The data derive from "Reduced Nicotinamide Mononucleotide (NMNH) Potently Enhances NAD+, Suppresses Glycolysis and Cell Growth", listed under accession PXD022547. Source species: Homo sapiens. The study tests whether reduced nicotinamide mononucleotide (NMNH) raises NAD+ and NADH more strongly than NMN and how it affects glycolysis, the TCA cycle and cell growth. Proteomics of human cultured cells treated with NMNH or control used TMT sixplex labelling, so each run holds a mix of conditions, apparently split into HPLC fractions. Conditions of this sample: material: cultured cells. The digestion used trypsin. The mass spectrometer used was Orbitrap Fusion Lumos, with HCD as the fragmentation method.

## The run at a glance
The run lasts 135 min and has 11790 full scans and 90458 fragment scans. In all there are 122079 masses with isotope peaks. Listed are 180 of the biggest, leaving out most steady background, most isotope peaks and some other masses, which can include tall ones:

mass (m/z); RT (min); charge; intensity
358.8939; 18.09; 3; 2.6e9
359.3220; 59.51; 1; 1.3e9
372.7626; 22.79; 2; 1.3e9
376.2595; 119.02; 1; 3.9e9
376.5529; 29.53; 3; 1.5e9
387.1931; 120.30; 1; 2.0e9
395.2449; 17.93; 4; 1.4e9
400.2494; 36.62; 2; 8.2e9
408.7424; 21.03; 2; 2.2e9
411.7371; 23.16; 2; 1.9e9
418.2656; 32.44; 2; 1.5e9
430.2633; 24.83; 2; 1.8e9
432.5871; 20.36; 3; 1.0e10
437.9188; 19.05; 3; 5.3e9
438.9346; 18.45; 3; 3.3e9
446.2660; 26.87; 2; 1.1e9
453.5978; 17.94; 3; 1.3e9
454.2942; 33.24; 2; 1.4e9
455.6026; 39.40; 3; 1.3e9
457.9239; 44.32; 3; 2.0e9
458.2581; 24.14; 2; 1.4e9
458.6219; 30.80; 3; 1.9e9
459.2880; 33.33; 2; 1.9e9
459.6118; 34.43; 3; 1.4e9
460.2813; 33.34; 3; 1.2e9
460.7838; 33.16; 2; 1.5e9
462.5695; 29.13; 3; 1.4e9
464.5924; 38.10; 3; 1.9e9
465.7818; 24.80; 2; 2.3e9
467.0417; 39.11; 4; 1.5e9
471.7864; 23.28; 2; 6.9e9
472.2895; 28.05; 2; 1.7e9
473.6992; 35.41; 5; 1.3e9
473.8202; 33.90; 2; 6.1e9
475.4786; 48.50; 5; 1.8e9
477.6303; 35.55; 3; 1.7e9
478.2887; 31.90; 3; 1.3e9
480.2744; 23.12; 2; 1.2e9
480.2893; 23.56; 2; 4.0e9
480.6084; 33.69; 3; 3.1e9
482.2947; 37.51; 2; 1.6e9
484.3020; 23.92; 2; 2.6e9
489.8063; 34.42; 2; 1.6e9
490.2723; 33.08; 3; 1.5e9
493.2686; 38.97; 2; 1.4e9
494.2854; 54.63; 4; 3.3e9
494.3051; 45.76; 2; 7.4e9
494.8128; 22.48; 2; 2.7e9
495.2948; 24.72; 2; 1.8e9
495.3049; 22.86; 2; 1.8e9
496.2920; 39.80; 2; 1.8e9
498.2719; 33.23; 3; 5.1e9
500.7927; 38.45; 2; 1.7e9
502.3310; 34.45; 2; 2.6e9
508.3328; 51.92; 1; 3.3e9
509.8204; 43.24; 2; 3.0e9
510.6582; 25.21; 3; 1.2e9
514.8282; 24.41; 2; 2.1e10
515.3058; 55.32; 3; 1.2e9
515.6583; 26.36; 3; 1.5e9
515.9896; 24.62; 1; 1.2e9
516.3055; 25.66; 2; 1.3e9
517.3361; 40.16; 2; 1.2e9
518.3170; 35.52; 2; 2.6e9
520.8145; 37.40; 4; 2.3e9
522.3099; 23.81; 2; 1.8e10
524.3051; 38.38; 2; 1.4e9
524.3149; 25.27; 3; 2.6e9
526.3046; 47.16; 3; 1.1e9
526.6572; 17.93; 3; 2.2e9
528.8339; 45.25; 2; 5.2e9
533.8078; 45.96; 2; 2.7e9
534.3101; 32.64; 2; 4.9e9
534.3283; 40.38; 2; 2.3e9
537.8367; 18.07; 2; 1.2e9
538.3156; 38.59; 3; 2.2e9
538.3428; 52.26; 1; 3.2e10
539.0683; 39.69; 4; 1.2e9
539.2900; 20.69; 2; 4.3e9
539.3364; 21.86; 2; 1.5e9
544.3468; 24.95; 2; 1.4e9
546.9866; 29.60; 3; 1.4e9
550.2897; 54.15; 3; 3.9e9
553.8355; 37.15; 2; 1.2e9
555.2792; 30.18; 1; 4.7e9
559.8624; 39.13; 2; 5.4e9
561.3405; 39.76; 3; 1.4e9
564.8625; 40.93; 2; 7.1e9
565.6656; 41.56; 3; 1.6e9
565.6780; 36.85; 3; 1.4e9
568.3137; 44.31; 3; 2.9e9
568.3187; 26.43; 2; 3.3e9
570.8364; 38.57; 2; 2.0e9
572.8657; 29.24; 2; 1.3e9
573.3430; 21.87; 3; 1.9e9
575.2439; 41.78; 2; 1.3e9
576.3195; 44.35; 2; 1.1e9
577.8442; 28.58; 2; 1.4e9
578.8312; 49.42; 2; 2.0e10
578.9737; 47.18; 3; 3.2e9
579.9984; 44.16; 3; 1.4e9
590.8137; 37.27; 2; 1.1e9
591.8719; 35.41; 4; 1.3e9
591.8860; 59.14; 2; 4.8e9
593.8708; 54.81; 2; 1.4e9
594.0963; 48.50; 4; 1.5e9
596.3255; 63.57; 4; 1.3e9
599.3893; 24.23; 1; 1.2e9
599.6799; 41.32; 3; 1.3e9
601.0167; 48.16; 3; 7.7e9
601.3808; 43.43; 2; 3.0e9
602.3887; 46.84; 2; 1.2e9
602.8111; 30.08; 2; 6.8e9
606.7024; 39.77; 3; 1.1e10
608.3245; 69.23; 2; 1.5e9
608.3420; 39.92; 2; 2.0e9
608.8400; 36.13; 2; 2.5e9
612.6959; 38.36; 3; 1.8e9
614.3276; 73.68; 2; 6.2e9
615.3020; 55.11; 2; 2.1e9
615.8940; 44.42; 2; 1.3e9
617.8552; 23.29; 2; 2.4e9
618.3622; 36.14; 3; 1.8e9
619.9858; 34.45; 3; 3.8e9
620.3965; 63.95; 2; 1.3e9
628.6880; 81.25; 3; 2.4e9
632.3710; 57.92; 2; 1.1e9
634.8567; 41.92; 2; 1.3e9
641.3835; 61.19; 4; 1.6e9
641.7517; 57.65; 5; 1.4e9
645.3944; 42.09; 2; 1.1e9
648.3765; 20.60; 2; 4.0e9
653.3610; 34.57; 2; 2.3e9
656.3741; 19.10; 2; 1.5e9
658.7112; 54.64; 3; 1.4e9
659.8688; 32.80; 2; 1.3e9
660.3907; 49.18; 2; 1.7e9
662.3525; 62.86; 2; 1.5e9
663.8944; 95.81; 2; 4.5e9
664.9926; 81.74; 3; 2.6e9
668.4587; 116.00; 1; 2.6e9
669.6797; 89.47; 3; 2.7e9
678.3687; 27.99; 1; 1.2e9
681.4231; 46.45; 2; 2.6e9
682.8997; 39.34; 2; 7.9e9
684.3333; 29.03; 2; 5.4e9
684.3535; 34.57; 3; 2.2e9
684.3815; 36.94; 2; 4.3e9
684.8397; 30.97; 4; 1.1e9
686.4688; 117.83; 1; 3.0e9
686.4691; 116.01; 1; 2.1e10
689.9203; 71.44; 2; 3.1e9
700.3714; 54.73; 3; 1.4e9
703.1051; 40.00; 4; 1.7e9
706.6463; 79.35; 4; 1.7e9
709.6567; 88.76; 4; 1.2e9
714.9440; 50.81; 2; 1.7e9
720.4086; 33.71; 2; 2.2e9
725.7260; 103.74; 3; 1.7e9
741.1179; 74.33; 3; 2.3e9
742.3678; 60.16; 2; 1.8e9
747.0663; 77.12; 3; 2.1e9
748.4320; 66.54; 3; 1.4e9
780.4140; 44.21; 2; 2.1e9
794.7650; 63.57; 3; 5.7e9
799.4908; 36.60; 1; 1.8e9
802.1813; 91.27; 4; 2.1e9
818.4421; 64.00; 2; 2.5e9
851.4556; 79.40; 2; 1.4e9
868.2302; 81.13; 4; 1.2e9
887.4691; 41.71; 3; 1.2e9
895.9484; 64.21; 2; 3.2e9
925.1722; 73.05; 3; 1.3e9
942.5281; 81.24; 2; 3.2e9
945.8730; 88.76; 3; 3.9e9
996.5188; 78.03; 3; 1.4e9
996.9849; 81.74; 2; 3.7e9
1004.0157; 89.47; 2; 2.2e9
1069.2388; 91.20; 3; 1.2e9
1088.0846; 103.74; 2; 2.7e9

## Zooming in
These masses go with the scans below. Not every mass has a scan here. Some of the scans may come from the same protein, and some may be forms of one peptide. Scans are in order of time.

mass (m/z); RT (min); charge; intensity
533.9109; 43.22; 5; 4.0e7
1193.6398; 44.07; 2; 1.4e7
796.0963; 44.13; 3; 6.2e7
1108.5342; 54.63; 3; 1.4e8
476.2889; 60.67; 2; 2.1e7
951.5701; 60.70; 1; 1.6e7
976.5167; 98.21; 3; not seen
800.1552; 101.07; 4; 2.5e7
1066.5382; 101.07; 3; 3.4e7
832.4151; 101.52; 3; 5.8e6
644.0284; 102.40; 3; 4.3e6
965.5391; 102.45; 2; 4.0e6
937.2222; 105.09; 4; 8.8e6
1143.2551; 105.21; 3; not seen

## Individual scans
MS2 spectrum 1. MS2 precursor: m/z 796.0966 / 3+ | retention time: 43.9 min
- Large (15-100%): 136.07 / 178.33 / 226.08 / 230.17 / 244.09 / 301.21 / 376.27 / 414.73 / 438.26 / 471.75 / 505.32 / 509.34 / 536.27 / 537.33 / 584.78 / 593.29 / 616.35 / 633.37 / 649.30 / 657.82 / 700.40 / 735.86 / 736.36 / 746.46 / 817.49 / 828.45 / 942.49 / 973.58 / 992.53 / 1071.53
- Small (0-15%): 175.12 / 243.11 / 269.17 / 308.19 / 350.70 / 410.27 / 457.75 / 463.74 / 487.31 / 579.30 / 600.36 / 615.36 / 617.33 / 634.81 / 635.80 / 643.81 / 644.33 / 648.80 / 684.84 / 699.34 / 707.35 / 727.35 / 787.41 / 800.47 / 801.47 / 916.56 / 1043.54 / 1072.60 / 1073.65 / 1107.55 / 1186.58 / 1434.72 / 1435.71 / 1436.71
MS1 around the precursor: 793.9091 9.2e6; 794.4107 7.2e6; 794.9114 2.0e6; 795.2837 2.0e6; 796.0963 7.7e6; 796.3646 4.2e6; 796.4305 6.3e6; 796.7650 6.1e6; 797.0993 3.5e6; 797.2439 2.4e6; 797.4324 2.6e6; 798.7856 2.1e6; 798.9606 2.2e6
Candidate: [+229.1629]-AHVYQNENEVGVAIQEK[+229.1629] (99%)
Source protein: Aldo-keto reductase family 1 member B1 (AKR1B1, P15121)
Fragment annotation: 136.07 (imm(Y)); 226.08 (int(NE-H2O)); 230.17 (tag ion); 243.11 (int(QN)); 244.09 (int(NE)); 269.17 (b3^2); 301.21 (b1); 308.19 (y3-H2O^2); 350.70 (b4^2); 376.27 (y1); 410.27 (a2); 414.73 (b5^2); 438.26 (b2); 471.75 (b6^2); 487.31 (y2-H2O); 505.32 (y2); 509.34 (a3); 536.27 (b7^2); 537.33 (b3); 584.78 (b8-NH3^2); 593.29 (b8^2); 615.36 (y3-H2O); 616.35 (y3-NH3); 633.37 (y3); 648.80 (b9-H2O^2); 649.30 (b9-NH3^2); 657.82 (b9^2); 700.40 (b4); 707.35 (b10^2); 727.35 (b11-NH3^2); 735.86 (b11^2); 736.36 (b11^2 isotope); 746.46 (y4); 800.47 (y5-NH3); 817.49 (y5); 828.45 (b5); 916.56 (y6); 942.49 (b6); 973.58 (y7); 1043.54 (y16^2); 1071.53 (b7)

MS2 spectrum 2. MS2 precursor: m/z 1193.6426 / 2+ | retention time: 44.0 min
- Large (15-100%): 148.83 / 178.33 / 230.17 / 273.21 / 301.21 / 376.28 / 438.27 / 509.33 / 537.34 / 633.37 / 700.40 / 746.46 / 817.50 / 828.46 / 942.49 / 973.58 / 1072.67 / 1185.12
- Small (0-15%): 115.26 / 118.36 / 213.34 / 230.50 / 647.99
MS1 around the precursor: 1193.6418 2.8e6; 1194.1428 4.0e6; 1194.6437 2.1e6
Same neutral mass as scan 1, in a different charge state and at about the same time. Shared peaks include scan 1's b4, b5, b6, y1, y3, y4, y5 and y7.
Candidate: [+229.1629]-AHVYQNENEVGVAIQEK[+229.1629] (99%)
Source protein: Aldo-keto reductase family 1 member B1 (AKR1B1, P15121)
Fragment annotation: 230.17 (tag ion); 273.21 (a1); 301.21 (b1); 376.28 (y1); 438.27 (b2); 509.33 (a3); 537.34 (b3); 633.37 (y3); 700.40 (b4); 746.46 (y4); 817.50 (y5); 828.46 (b5); 942.49 (b6); 973.58 (y7); 1072.67 (y8); 1185.12 (precursor-NH3^2)

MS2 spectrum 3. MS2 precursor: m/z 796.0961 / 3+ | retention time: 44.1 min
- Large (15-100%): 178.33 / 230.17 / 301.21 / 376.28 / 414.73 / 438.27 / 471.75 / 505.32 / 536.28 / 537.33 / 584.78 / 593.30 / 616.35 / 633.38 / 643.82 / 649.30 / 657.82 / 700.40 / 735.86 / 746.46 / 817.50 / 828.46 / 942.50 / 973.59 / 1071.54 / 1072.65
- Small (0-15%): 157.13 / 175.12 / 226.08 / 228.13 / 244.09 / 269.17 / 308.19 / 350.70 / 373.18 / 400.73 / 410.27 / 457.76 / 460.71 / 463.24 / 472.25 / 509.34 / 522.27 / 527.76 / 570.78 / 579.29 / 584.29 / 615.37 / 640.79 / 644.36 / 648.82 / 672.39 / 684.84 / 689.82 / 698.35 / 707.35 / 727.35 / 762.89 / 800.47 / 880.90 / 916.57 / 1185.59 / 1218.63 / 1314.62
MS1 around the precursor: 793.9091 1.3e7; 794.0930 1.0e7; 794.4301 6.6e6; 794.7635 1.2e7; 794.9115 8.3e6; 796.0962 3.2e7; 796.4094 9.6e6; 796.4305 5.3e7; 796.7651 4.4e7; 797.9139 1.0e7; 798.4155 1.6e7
Same precursor as scan 1 and at about the same time. The peaks in common include that scan's b11^2, y1, y2, y3, y4, y5, y6 and y7.
Candidate: [+229.1629]-AHVYQNENEVGVAIQEK[+229.1629] (99%)
Source protein: Aldo-keto reductase family 1 member B1 (AKR1B1, P15121)
Fragment annotation: 226.08 (int(NE-H2O)); 228.13 (int(GVA)); 230.17 (tag ion); 244.09 (int(NE)); 269.17 (b3^2); 301.21 (b1); 308.19 (y3-H2O^2); 350.70 (b4^2); 376.28 (y1); 410.27 (a2); 414.73 (b5^2); 438.27 (b2); 463.24 (b6-NH3^2); 471.75 (b6^2); 505.32 (y2); 509.34 (a3); 527.76 (b7-NH3^2); 536.28 (b7^2); 537.33 (b3); 584.29 (b8-H2O^2); 584.78 (b8-NH3^2); 593.30 (b8^2); 615.37 (y3-H2O); 616.35 (y3-NH3); 633.38 (y3); 648.82 (b9-H2O^2); 649.30 (b9-NH3^2); 657.82 (b9^2); 698.35 (b10-H2O^2); 700.40 (b4); 707.35 (b10^2); 727.35 (b11-NH3^2); 735.86 (b11^2); 746.46 (y4); 800.47 (y5-NH3); 817.50 (y5); 828.46 (b5); 916.57 (y6); 942.50 (b6); 973.59 (y7); 1071.54 (b7); 1185.59 (b8); 1314.62 (b9)

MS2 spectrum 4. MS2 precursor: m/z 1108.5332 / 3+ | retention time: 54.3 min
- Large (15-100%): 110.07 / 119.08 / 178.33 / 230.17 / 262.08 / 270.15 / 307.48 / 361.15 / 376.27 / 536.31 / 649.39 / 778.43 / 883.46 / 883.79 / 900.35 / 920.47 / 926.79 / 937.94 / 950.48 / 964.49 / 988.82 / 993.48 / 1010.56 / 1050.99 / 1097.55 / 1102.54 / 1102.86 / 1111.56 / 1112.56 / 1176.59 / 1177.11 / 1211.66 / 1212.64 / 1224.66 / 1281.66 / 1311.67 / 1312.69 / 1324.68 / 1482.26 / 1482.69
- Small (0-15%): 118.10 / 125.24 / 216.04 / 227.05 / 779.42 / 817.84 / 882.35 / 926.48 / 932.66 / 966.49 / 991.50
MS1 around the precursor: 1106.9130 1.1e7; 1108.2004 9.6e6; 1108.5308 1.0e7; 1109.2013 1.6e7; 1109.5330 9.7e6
Candidate: unassigned

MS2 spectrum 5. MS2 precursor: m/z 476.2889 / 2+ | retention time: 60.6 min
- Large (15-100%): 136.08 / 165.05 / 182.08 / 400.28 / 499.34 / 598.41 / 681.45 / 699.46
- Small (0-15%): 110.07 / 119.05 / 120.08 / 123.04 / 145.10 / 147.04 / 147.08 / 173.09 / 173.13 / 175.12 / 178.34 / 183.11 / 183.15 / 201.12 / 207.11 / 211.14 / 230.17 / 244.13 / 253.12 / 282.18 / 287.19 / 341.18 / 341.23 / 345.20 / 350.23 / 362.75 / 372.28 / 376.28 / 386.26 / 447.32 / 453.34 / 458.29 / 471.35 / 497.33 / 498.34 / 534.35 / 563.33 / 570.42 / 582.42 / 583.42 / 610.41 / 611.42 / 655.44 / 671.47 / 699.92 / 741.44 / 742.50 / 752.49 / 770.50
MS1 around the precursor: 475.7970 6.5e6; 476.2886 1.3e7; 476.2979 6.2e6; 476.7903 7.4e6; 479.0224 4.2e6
Candidate: [+229.1629]-GIVVTAY (99%)
Source protein: Aldo-keto reductase family 1 member B1 (AKR1B1, P15121)
Fragment annotation: 136.08 (imm(Y)); 145.10 (int(TA-CO)); 173.09 (int(TA)); 173.13 (int(VT-CO)); 182.08 (y1); 183.11 (int(VT-H2O)); 201.12 (int(VT)); 230.17 (tag ion); 253.12 (y2); 287.19 (b1); 372.28 (a2); 400.28 (b2); 471.35 (a3); 499.34 (b3); 570.42 (a4); 598.41 (b4); 671.47 (a5); 681.45 (b5-H2O); 699.46 (b5); 742.50 (a6); 752.49 (b6-H2O); 770.50 (b6)

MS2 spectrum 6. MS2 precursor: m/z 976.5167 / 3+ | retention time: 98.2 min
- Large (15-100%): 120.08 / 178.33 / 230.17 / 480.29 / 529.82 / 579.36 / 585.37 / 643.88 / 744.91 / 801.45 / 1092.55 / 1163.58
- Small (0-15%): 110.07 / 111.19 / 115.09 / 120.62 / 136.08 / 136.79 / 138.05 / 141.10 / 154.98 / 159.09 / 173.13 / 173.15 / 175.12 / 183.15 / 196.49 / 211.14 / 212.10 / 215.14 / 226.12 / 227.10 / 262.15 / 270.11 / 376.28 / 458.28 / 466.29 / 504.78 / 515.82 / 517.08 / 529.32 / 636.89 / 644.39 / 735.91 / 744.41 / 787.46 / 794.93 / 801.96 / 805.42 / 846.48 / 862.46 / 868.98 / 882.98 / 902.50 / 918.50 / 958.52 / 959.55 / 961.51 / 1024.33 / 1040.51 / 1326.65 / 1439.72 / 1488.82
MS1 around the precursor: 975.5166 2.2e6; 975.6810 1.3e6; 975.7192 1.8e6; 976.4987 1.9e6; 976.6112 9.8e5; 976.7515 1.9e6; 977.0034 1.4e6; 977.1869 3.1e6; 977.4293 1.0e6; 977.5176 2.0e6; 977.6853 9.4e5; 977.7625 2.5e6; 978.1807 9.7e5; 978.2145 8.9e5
Candidate: [+229.1629]-K[+229.1629]GWEVVESDLYAMN[+0.9840]FNPIISR (98%)
Source protein: NAD(P)H dehydrogenase [quinone] 1 (NQO1, P15559)
Fragment annotation: 120.08 (imm(F)); 136.08 (imm(Y)); 159.09 (imm(W)); 175.12 (y1); 183.15 (int(PI-CO)); 211.14 (int(PI)); 212.10 (int(NP)); 230.17 (tag ion); 262.15 (y2); 480.29 (b4^2); 529.82 (b5^2); 579.36 (b6^2); 585.37 (y5); 643.88 (b7^2); 735.91 (b9-H2O^2); 744.91 (b9^2); 801.45 (b10^2); 846.48 (y7); 882.98 (b11^2); 918.50 (b12^2); 961.51 (y8); 1040.51 (y18-H2O^2); 1092.55 (y9); 1163.58 (y10); 1326.65 (y11); 1439.72 (y12); 1488.82 (b9)

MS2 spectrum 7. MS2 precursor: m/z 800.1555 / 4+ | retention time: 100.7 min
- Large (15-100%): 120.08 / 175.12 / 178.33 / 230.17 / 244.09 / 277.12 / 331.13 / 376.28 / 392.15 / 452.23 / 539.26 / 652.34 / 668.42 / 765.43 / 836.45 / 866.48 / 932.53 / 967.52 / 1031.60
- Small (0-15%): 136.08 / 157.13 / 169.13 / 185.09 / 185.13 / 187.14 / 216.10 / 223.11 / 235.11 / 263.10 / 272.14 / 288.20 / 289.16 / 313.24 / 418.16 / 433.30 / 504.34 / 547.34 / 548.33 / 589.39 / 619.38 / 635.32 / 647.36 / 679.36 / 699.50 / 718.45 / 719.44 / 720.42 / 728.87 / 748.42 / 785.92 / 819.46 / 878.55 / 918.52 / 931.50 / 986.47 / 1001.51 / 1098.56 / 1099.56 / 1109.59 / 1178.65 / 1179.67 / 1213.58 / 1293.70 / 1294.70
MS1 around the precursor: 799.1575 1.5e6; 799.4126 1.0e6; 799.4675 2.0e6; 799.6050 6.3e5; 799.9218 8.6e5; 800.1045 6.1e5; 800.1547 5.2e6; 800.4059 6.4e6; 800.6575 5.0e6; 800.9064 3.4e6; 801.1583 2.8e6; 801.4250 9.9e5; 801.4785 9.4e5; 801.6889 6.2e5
Candidate: IAENFK[+229.1629]VFDFELSSQDMTTLLSYNR (99%)
Source protein: Aldo-keto reductase family 1 member B1 (AKR1B1, P15121)
Fragment annotation: 120.08 (imm(F)); 136.08 (imm(Y)); 157.13 (a2); 175.12 (y1); 185.13 (b2); 216.10 (int(SQ)); 230.17 (tag ion); 235.11 (int(FD-CO)); 244.09 (int(EN)); 263.10 (int(FD)); 272.14 (y2-NH3); 277.12 (int(FE)); 289.16 (y2); 331.13 (int(SQD)); 392.15 (int(DFE)); 452.23 (y3); 539.26 (y4); 619.38 (int(NFK[+229.1629])); 635.32 (y5-NH3); 647.36 (b9^2); 652.34 (y5); 748.42 (int(ENFK[+229.1629])); 765.43 (y6); 866.48 (y7); 932.53 (b6); 967.52 (y8); 1031.60 (b7); 1098.56 (y9); 1099.56 (y9 isotope); 1213.58 (y10); 1293.70 (b9); 1294.70 (b9 isotope)

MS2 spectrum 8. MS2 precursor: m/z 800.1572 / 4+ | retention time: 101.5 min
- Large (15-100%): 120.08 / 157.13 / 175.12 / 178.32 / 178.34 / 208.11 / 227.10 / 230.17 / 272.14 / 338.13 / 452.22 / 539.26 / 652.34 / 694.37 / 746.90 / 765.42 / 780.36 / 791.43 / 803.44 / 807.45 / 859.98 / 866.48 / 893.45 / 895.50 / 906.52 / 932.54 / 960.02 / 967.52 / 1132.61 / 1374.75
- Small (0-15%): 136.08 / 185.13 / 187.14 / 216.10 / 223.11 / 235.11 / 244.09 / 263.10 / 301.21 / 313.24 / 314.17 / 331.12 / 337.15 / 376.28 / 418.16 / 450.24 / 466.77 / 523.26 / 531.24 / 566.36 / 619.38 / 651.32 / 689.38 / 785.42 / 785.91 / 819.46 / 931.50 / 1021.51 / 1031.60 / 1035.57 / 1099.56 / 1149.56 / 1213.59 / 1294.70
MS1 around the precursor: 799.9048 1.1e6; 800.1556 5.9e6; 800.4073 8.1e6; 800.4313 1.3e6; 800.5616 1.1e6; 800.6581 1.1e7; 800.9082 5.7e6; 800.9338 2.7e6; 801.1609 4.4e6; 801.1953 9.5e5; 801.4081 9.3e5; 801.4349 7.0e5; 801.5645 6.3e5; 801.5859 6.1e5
Same precursor as scan 7. The peaks in common include scan 7's y1, y3, y4, y5, y6, y7, y8 and y10.
Candidate: IAENFK[+229.1629]VFDFELSSQDMTTLLSYNR (99%)
Source protein: Aldo-keto reductase family 1 member B1 (AKR1B1, P15121)
Fragment annotation: 120.08 (imm(F)); 136.08 (imm(Y)); 157.13 (a2); 175.12 (y1); 185.13 (b2); 230.17 (tag ion); 272.14 (y2-NH3); 314.17 (b3); 331.12 (int(SQD)); 452.22 (y3); 466.77 (b6^2); 539.26 (y4); 619.38 (int(NFK[+229.1629])); 652.34 (y5); 765.42 (y6); 785.42 (b11^2); 785.91 (b11^2 isotope); 866.48 (y7); 932.54 (b6); 967.52 (y8); 1031.60 (b7); 1213.59 (y10)

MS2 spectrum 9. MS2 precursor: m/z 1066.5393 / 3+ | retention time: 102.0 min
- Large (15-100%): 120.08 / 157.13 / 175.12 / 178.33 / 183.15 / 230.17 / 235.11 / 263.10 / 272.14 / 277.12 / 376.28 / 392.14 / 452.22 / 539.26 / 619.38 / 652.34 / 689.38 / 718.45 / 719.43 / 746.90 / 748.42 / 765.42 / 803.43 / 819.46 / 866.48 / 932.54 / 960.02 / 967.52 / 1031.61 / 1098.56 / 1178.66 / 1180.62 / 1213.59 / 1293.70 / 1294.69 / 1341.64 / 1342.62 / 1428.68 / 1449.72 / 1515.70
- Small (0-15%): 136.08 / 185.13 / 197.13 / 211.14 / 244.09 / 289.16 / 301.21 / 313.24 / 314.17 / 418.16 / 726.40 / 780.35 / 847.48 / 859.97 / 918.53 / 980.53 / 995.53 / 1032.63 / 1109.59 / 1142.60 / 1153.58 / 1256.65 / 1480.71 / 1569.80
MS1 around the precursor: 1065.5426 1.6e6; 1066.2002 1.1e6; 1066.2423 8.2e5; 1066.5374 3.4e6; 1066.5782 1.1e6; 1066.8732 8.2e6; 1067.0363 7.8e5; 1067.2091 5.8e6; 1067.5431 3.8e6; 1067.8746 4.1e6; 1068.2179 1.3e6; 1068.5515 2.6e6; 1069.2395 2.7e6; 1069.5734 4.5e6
The same neutral mass as scan 7, in a different charge state. The peaks in common include scan 7's y3, y4, y5, y6, y7, y8, y9 and y10.
Candidate: IAENFK[+229.1629]VFDFELSSQDMTTLLSYNR (99%)
Source protein: Aldo-keto reductase family 1 member B1 (AKR1B1, P15121)
Fragment annotation: 120.08 (imm(F)); 136.08 (imm(Y)); 157.13 (a2); 175.12 (y1); 185.13 (b2); 230.17 (tag ion); 235.11 (int(FD-CO)); 244.09 (int(EN)); 263.10 (int(FD)); 272.14 (y2-NH3); 277.12 (int(FE)); 289.16 (y2); 314.17 (b3); 392.14 (int(DFE)); 418.16 (int(SSQD)); 452.22 (y3); 539.26 (y4); 619.38 (int(NFK[+229.1629])); 652.34 (y5); 719.43 (int(K[+229.1629]VFD)); 748.42 (int(ENFK[+229.1629])); 765.42 (y6); 866.48 (y7); 932.54 (b6); 967.52 (y8); 1031.61 (b7); 1098.56 (y9); 1178.66 (b8); 1213.59 (y10); 1293.70 (b9); 1341.64 (y11); 1428.68 (y12); 1515.70 (y13); 1569.80 (b11)

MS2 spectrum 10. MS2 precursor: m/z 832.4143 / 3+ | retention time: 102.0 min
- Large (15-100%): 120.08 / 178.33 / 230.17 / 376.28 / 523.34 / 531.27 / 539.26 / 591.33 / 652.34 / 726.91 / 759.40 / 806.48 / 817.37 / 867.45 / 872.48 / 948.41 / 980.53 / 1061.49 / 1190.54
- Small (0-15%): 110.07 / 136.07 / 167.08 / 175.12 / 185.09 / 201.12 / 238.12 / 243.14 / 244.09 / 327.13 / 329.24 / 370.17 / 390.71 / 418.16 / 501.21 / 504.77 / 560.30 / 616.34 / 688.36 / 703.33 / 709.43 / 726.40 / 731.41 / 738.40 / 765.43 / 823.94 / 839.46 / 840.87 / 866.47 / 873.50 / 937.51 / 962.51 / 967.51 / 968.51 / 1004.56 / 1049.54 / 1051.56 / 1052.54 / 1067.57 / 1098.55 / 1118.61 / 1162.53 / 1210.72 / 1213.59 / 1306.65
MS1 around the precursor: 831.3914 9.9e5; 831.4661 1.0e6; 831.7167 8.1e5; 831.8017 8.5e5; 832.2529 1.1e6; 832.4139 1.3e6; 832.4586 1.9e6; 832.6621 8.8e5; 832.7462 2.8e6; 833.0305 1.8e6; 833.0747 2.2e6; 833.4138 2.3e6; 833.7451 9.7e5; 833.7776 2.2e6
Relative to scan 7, the neutral mass is about 702.37 Da lighter. Shared peaks include that scan's y1, y4, y5, y6, y7, y8, y9 and y10. Moved by the same mass: scan 7's b7 to 329.24 (b1 here), b9 to 591.33 (b3 here).
Candidate: [+229.1629]-VFDFELSSQDMTTLLSYNR (99%)
Source protein: Aldo-keto reductase family 1 member B1 (AKR1B1, P15121)
Fragment annotation: 120.08 (imm(F)); 136.07 (imm(Y)); 175.12 (y1); 230.17 (tag ion); 329.24 (b1); 539.26 (y4); 591.33 (b3); 652.34 (y5); 738.40 (b4); 765.43 (y6); 839.46 (a5); 866.47 (y7); 867.45 (b5); 962.51 (b6-H2O); 967.51 (y8); 968.51 (y8 isotope); 980.53 (b6); 1049.54 (b7-H2O); 1067.57 (b7); 1098.55 (y9); 1213.59 (y10)
Likely also present: [+229.1629]-GC[+57.0215]LAGALLGDC[+57.0215]VGSFYEAHDTVDLTSVLR (4+, m/z 832.17): 560.30 (b3); 688.36 (b5); 759.40 (b6); 872.48 (b7); 1118.61 (y10)

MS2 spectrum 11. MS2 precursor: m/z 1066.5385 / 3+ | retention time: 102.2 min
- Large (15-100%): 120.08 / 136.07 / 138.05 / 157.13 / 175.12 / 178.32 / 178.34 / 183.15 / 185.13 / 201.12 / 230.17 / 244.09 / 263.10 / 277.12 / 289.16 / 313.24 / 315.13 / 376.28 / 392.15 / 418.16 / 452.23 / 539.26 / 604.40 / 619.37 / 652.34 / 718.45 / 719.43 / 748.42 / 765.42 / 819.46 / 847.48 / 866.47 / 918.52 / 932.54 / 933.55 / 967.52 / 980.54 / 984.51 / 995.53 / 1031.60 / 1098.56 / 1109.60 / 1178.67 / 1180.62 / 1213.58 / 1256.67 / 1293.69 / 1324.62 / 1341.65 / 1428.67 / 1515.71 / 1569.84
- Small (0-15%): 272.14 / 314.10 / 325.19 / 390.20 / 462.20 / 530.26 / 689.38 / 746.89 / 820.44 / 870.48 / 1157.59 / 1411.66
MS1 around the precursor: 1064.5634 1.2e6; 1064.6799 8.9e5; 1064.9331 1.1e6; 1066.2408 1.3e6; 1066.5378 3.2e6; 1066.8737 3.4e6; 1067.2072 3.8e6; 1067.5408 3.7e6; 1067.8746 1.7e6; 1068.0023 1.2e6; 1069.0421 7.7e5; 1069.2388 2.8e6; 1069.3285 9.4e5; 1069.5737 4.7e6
Same neutral mass as scan 7, in a different charge state. The peaks in common include that scan's y3, y4, y5, y6, y7, y8, y9 and y10.
Candidate: IAENFK[+229.1629]VFDFELSSQDMTTLLSYNR (99%)
Source protein: Aldo-keto reductase family 1 member B1 (AKR1B1, P15121)
Fragment annotation: 120.08 (imm(F)); 136.07 (imm(Y)); 157.13 (a2); 175.12 (y1); 185.13 (b2); 201.12 (int(LS)); 230.17 (tag ion); 244.09 (int(EN)); 263.10 (int(FD)); 272.14 (y2-NH3); 277.12 (int(FE)); 289.16 (y2); 390.20 (int(FEL)); 392.15 (int(DFE)); 452.23 (y3); 462.20 (int(AENF)); 539.26 (y4); 604.40 (int(FK[+229.1629]V)); 619.37 (int(NFK[+229.1629])); 652.34 (y5); 718.45 (int(NFK[+229.1629]V)); 748.42 (int(ENFK[+229.1629])); 765.42 (y6); 866.47 (y7); 932.54 (b6); 967.52 (y8); 984.51 (b15-NH3^2); 1031.60 (b7); 1098.56 (y9); 1178.67 (b8); 1213.58 (y10); 1293.69 (b9); 1324.62 (y11-NH3); 1341.65 (y11); 1411.66 (y12-NH3); 1428.67 (y12); 1515.71 (y13)

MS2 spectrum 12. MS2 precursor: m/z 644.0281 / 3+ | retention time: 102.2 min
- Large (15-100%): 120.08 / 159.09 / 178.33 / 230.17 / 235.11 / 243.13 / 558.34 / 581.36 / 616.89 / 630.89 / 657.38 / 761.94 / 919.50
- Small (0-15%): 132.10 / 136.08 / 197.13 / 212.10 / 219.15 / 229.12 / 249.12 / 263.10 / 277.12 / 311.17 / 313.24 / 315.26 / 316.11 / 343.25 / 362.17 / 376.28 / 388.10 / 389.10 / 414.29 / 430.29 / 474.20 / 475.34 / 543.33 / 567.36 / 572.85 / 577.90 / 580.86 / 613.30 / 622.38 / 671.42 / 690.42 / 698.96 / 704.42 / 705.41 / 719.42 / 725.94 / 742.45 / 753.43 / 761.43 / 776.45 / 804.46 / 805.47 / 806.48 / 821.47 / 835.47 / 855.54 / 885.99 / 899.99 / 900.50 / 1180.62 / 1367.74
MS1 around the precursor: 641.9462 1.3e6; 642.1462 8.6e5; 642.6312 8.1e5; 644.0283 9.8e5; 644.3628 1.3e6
Candidate: [+229.1629]-IAENFK[+229.1629]VFDFEL (99%)
Source protein: Aldo-keto reductase family 1 member B1 (AKR1B1, P15121)
Fragment annotation: 120.08 (imm(F)); 132.10 (y1); 230.17 (tag ion); 235.11 (int(FD-CO)); 243.13 (y2-H2O); 249.12 (int(FE-CO)); 263.10 (int(FD)); 277.12 (int(FE)); 315.26 (a1); 343.25 (b1); 362.17 (int(VFD)); 414.29 (b2); 543.33 (b3); 572.85 (b6-NH3^2); 581.36 (b6^2); 622.38 (b7-NH3^2); 630.89 (b7^2); 657.38 (b4); 704.42 (b8^2); 753.43 (b9-NH3^2); 761.94 (b9^2); 835.47 (b10^2); 899.99 (b11^2); 900.50 (b11^2 isotope)

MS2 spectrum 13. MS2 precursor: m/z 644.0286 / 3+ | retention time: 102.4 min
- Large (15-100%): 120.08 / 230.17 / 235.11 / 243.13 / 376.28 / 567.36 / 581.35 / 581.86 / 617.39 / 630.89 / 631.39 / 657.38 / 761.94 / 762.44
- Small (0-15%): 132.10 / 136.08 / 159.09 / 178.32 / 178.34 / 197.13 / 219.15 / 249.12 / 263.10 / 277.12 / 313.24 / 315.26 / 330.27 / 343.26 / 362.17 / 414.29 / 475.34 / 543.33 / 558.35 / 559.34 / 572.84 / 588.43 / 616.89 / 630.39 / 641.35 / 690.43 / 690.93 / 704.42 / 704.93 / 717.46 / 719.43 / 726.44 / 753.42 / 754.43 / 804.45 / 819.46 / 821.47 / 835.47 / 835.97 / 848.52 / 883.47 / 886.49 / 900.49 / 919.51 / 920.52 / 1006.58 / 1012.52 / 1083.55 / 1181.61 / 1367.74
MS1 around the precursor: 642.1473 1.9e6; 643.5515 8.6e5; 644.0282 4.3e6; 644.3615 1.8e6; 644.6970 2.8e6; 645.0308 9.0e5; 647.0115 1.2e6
The same precursor as scan 12 and at about the same time. Recurring here: scan 12's b3, b4, b6^2, b7^2, b8^2, b9^2, b10^2 and y1.
Candidate: [+229.1629]-IAENFK[+229.1629]VFDFEL (99%)
Source protein: Aldo-keto reductase family 1 member B1 (AKR1B1, P15121)
Fragment annotation: 120.08 (imm(F)); 132.10 (y1); 230.17 (tag ion); 243.13 (y2-H2O); 315.26 (a1); 343.26 (b1); 362.17 (int(VFD)); 414.29 (b2); 543.33 (b3); 572.84 (b6-NH3^2); 581.35 (b6^2); 581.86 (b6^2 isotope); 630.89 (b7^2); 631.39 (b7^2 isotope); 657.38 (b4); 704.42 (b8^2); 704.93 (b8^2 isotope); 719.43 (int(K[+229.1629]VFD)); 753.42 (b9-NH3^2); 761.94 (b9^2); 804.45 (b5); 835.47 (b10^2)

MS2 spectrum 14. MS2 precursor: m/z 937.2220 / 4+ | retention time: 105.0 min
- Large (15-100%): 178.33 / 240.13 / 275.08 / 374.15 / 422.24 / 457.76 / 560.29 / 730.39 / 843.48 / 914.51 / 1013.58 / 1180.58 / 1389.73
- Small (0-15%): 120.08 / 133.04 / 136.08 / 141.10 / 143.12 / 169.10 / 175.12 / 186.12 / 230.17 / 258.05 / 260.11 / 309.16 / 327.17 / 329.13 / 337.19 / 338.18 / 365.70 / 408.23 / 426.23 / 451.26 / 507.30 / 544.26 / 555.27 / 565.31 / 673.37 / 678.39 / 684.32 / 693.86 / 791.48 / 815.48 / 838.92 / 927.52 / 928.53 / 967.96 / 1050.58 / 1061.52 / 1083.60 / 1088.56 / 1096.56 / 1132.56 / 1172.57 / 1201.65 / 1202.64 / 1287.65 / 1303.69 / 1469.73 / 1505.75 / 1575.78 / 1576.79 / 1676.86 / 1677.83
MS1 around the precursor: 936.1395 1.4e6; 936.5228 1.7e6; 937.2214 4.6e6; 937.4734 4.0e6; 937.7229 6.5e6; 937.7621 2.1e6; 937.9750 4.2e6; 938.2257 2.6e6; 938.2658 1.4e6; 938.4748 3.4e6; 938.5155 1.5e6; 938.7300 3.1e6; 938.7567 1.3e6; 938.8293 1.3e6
Candidate: [+229.1629]-SAGDLGIAVC[+57.0215]NVPAASVEETADSTLC[+57.0215]HILNLYR (99%)
Source protein: C-terminal-binding protein 1 (CTBP1, Q13363)
Fragment annotation: 133.04 (imm(C(cam))); 136.08 (imm(Y)); 141.10 (int(PA-CO)); 169.10 (int(PA)); 175.12 (y1); 230.17 (tag ion); 240.13 (int(PAA)); 260.11 (int(VC[+57.0215])); 275.08 (int(C[+57.0215]N)); 327.17 (int(PAAS)); 338.18 (y2); 374.15 (int(VC[+57.0215]N)); 426.23 (int(PAASV)); 451.26 (y3); 555.27 (int(PAASVE)); 560.29 (b4); 565.31 (y4); 673.37 (b5); 678.39 (y5); 730.39 (b6); 791.48 (y6); 815.48 (a7); 838.92 (y14^2); 843.48 (b7); 914.51 (b8); 928.53 (y7); 967.96 (y16^2); 1013.58 (b9); 1088.56 (y8); 1180.58 (y21^2); 1201.65 (y9); 1287.65 (b11); 1389.73 (y11); 1575.78 (y13); 1576.79 (y13 isotope); 1676.86 (y14)

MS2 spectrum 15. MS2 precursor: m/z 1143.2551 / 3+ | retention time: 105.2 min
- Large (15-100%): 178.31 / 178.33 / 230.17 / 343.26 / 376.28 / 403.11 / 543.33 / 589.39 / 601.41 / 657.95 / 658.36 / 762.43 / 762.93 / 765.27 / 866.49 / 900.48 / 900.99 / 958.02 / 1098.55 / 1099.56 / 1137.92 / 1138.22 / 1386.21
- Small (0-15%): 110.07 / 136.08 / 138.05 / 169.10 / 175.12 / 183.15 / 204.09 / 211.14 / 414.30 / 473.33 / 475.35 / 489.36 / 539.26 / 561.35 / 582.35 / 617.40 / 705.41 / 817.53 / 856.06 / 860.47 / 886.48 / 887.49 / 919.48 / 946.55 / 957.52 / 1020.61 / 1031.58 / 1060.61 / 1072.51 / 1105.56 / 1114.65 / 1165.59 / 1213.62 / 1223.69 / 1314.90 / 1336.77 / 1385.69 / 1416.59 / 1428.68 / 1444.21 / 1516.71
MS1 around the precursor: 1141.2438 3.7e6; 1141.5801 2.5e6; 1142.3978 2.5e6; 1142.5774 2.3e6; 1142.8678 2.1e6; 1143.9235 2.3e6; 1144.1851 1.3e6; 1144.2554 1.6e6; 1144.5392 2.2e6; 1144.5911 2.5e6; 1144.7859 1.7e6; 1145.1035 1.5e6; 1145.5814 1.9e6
Against scan 8, this peptide measures about 230.14 Da heavier. The peaks in common include scan 8's y1 and y4. Shifted by that mass, divided by the ion's charge: that scan's b11^2 to 900.48.
Candidate: [+229.1629]-IAEN[+0.9840]FK[+229.1629]VFDFELSSQDMTTLLSYNR (90%)
Source protein: Aldo-keto reductase family 1 member B1 (AKR1B1, P15121)
Fragment annotation: 136.08 (imm(Y)); 175.12 (y1); 230.17 (tag ion); 343.26 (b1); 414.30 (b2); 539.26 (y4); 543.33 (b3); 658.36 (b4); 762.43 (b9^2); 762.93 (b9^2 isotope); 900.48 (b11^2); 900.99 (b11^2 isotope); 1098.55 (y9); 1099.56 (b15-NH3^2); 1165.59 (b16^2); 1385.69 (y21^2); 1428.68 (y12)

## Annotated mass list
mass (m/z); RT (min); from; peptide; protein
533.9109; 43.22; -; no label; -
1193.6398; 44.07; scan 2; [+229.1629]-AHVYQNENEVGVAIQEK[+229.1629]; AKR1B1
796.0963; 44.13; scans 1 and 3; [+229.1629]-AHVYQNENEVGVAIQEK[+229.1629]; AKR1B1
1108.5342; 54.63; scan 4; no label; -
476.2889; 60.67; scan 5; [+229.1629]-GIVVTAY; AKR1B1
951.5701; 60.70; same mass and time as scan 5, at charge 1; [+229.1629]-GIVVTAY; AKR1B1
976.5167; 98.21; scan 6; [+229.1629]-K[+229.1629]GWEVVESDLYAMN[+0.9840]FNPIISR; NQO1
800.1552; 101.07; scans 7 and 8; IAENFK[+229.1629]VFDFELSSQDMTTLLSYNR; AKR1B1
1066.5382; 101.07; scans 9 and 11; IAENFK[+229.1629]VFDFELSSQDMTTLLSYNR; AKR1B1
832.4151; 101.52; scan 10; [+229.1629]-VFDFELSSQDMTTLLSYNR; AKR1B1
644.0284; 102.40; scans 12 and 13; [+229.1629]-IAENFK[+229.1629]VFDFEL; AKR1B1
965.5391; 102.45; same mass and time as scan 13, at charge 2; [+229.1629]-IAENFK[+229.1629]VFDFEL; AKR1B1
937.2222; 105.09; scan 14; [+229.1629]-SAGDLGIAVC[+57.0215]NVPAASVEETADSTLC[+57.0215]HILNLYR; CTBP1
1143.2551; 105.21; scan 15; [+229.1629]-IAEN[+0.9840]FK[+229.1629]VFDFELSSQDMTTLLSYNR; AKR1B1

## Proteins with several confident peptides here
- Scans 1, 2, 3, 5, 7, 8, 9, 10, 11, 12, 13 and 15: 5 peptides of Aldo-keto reductase family 1 member B1 (AKR1B1, P15121). These scans cover residues 46-62, 204-210 and 270-294 of its 316 residues.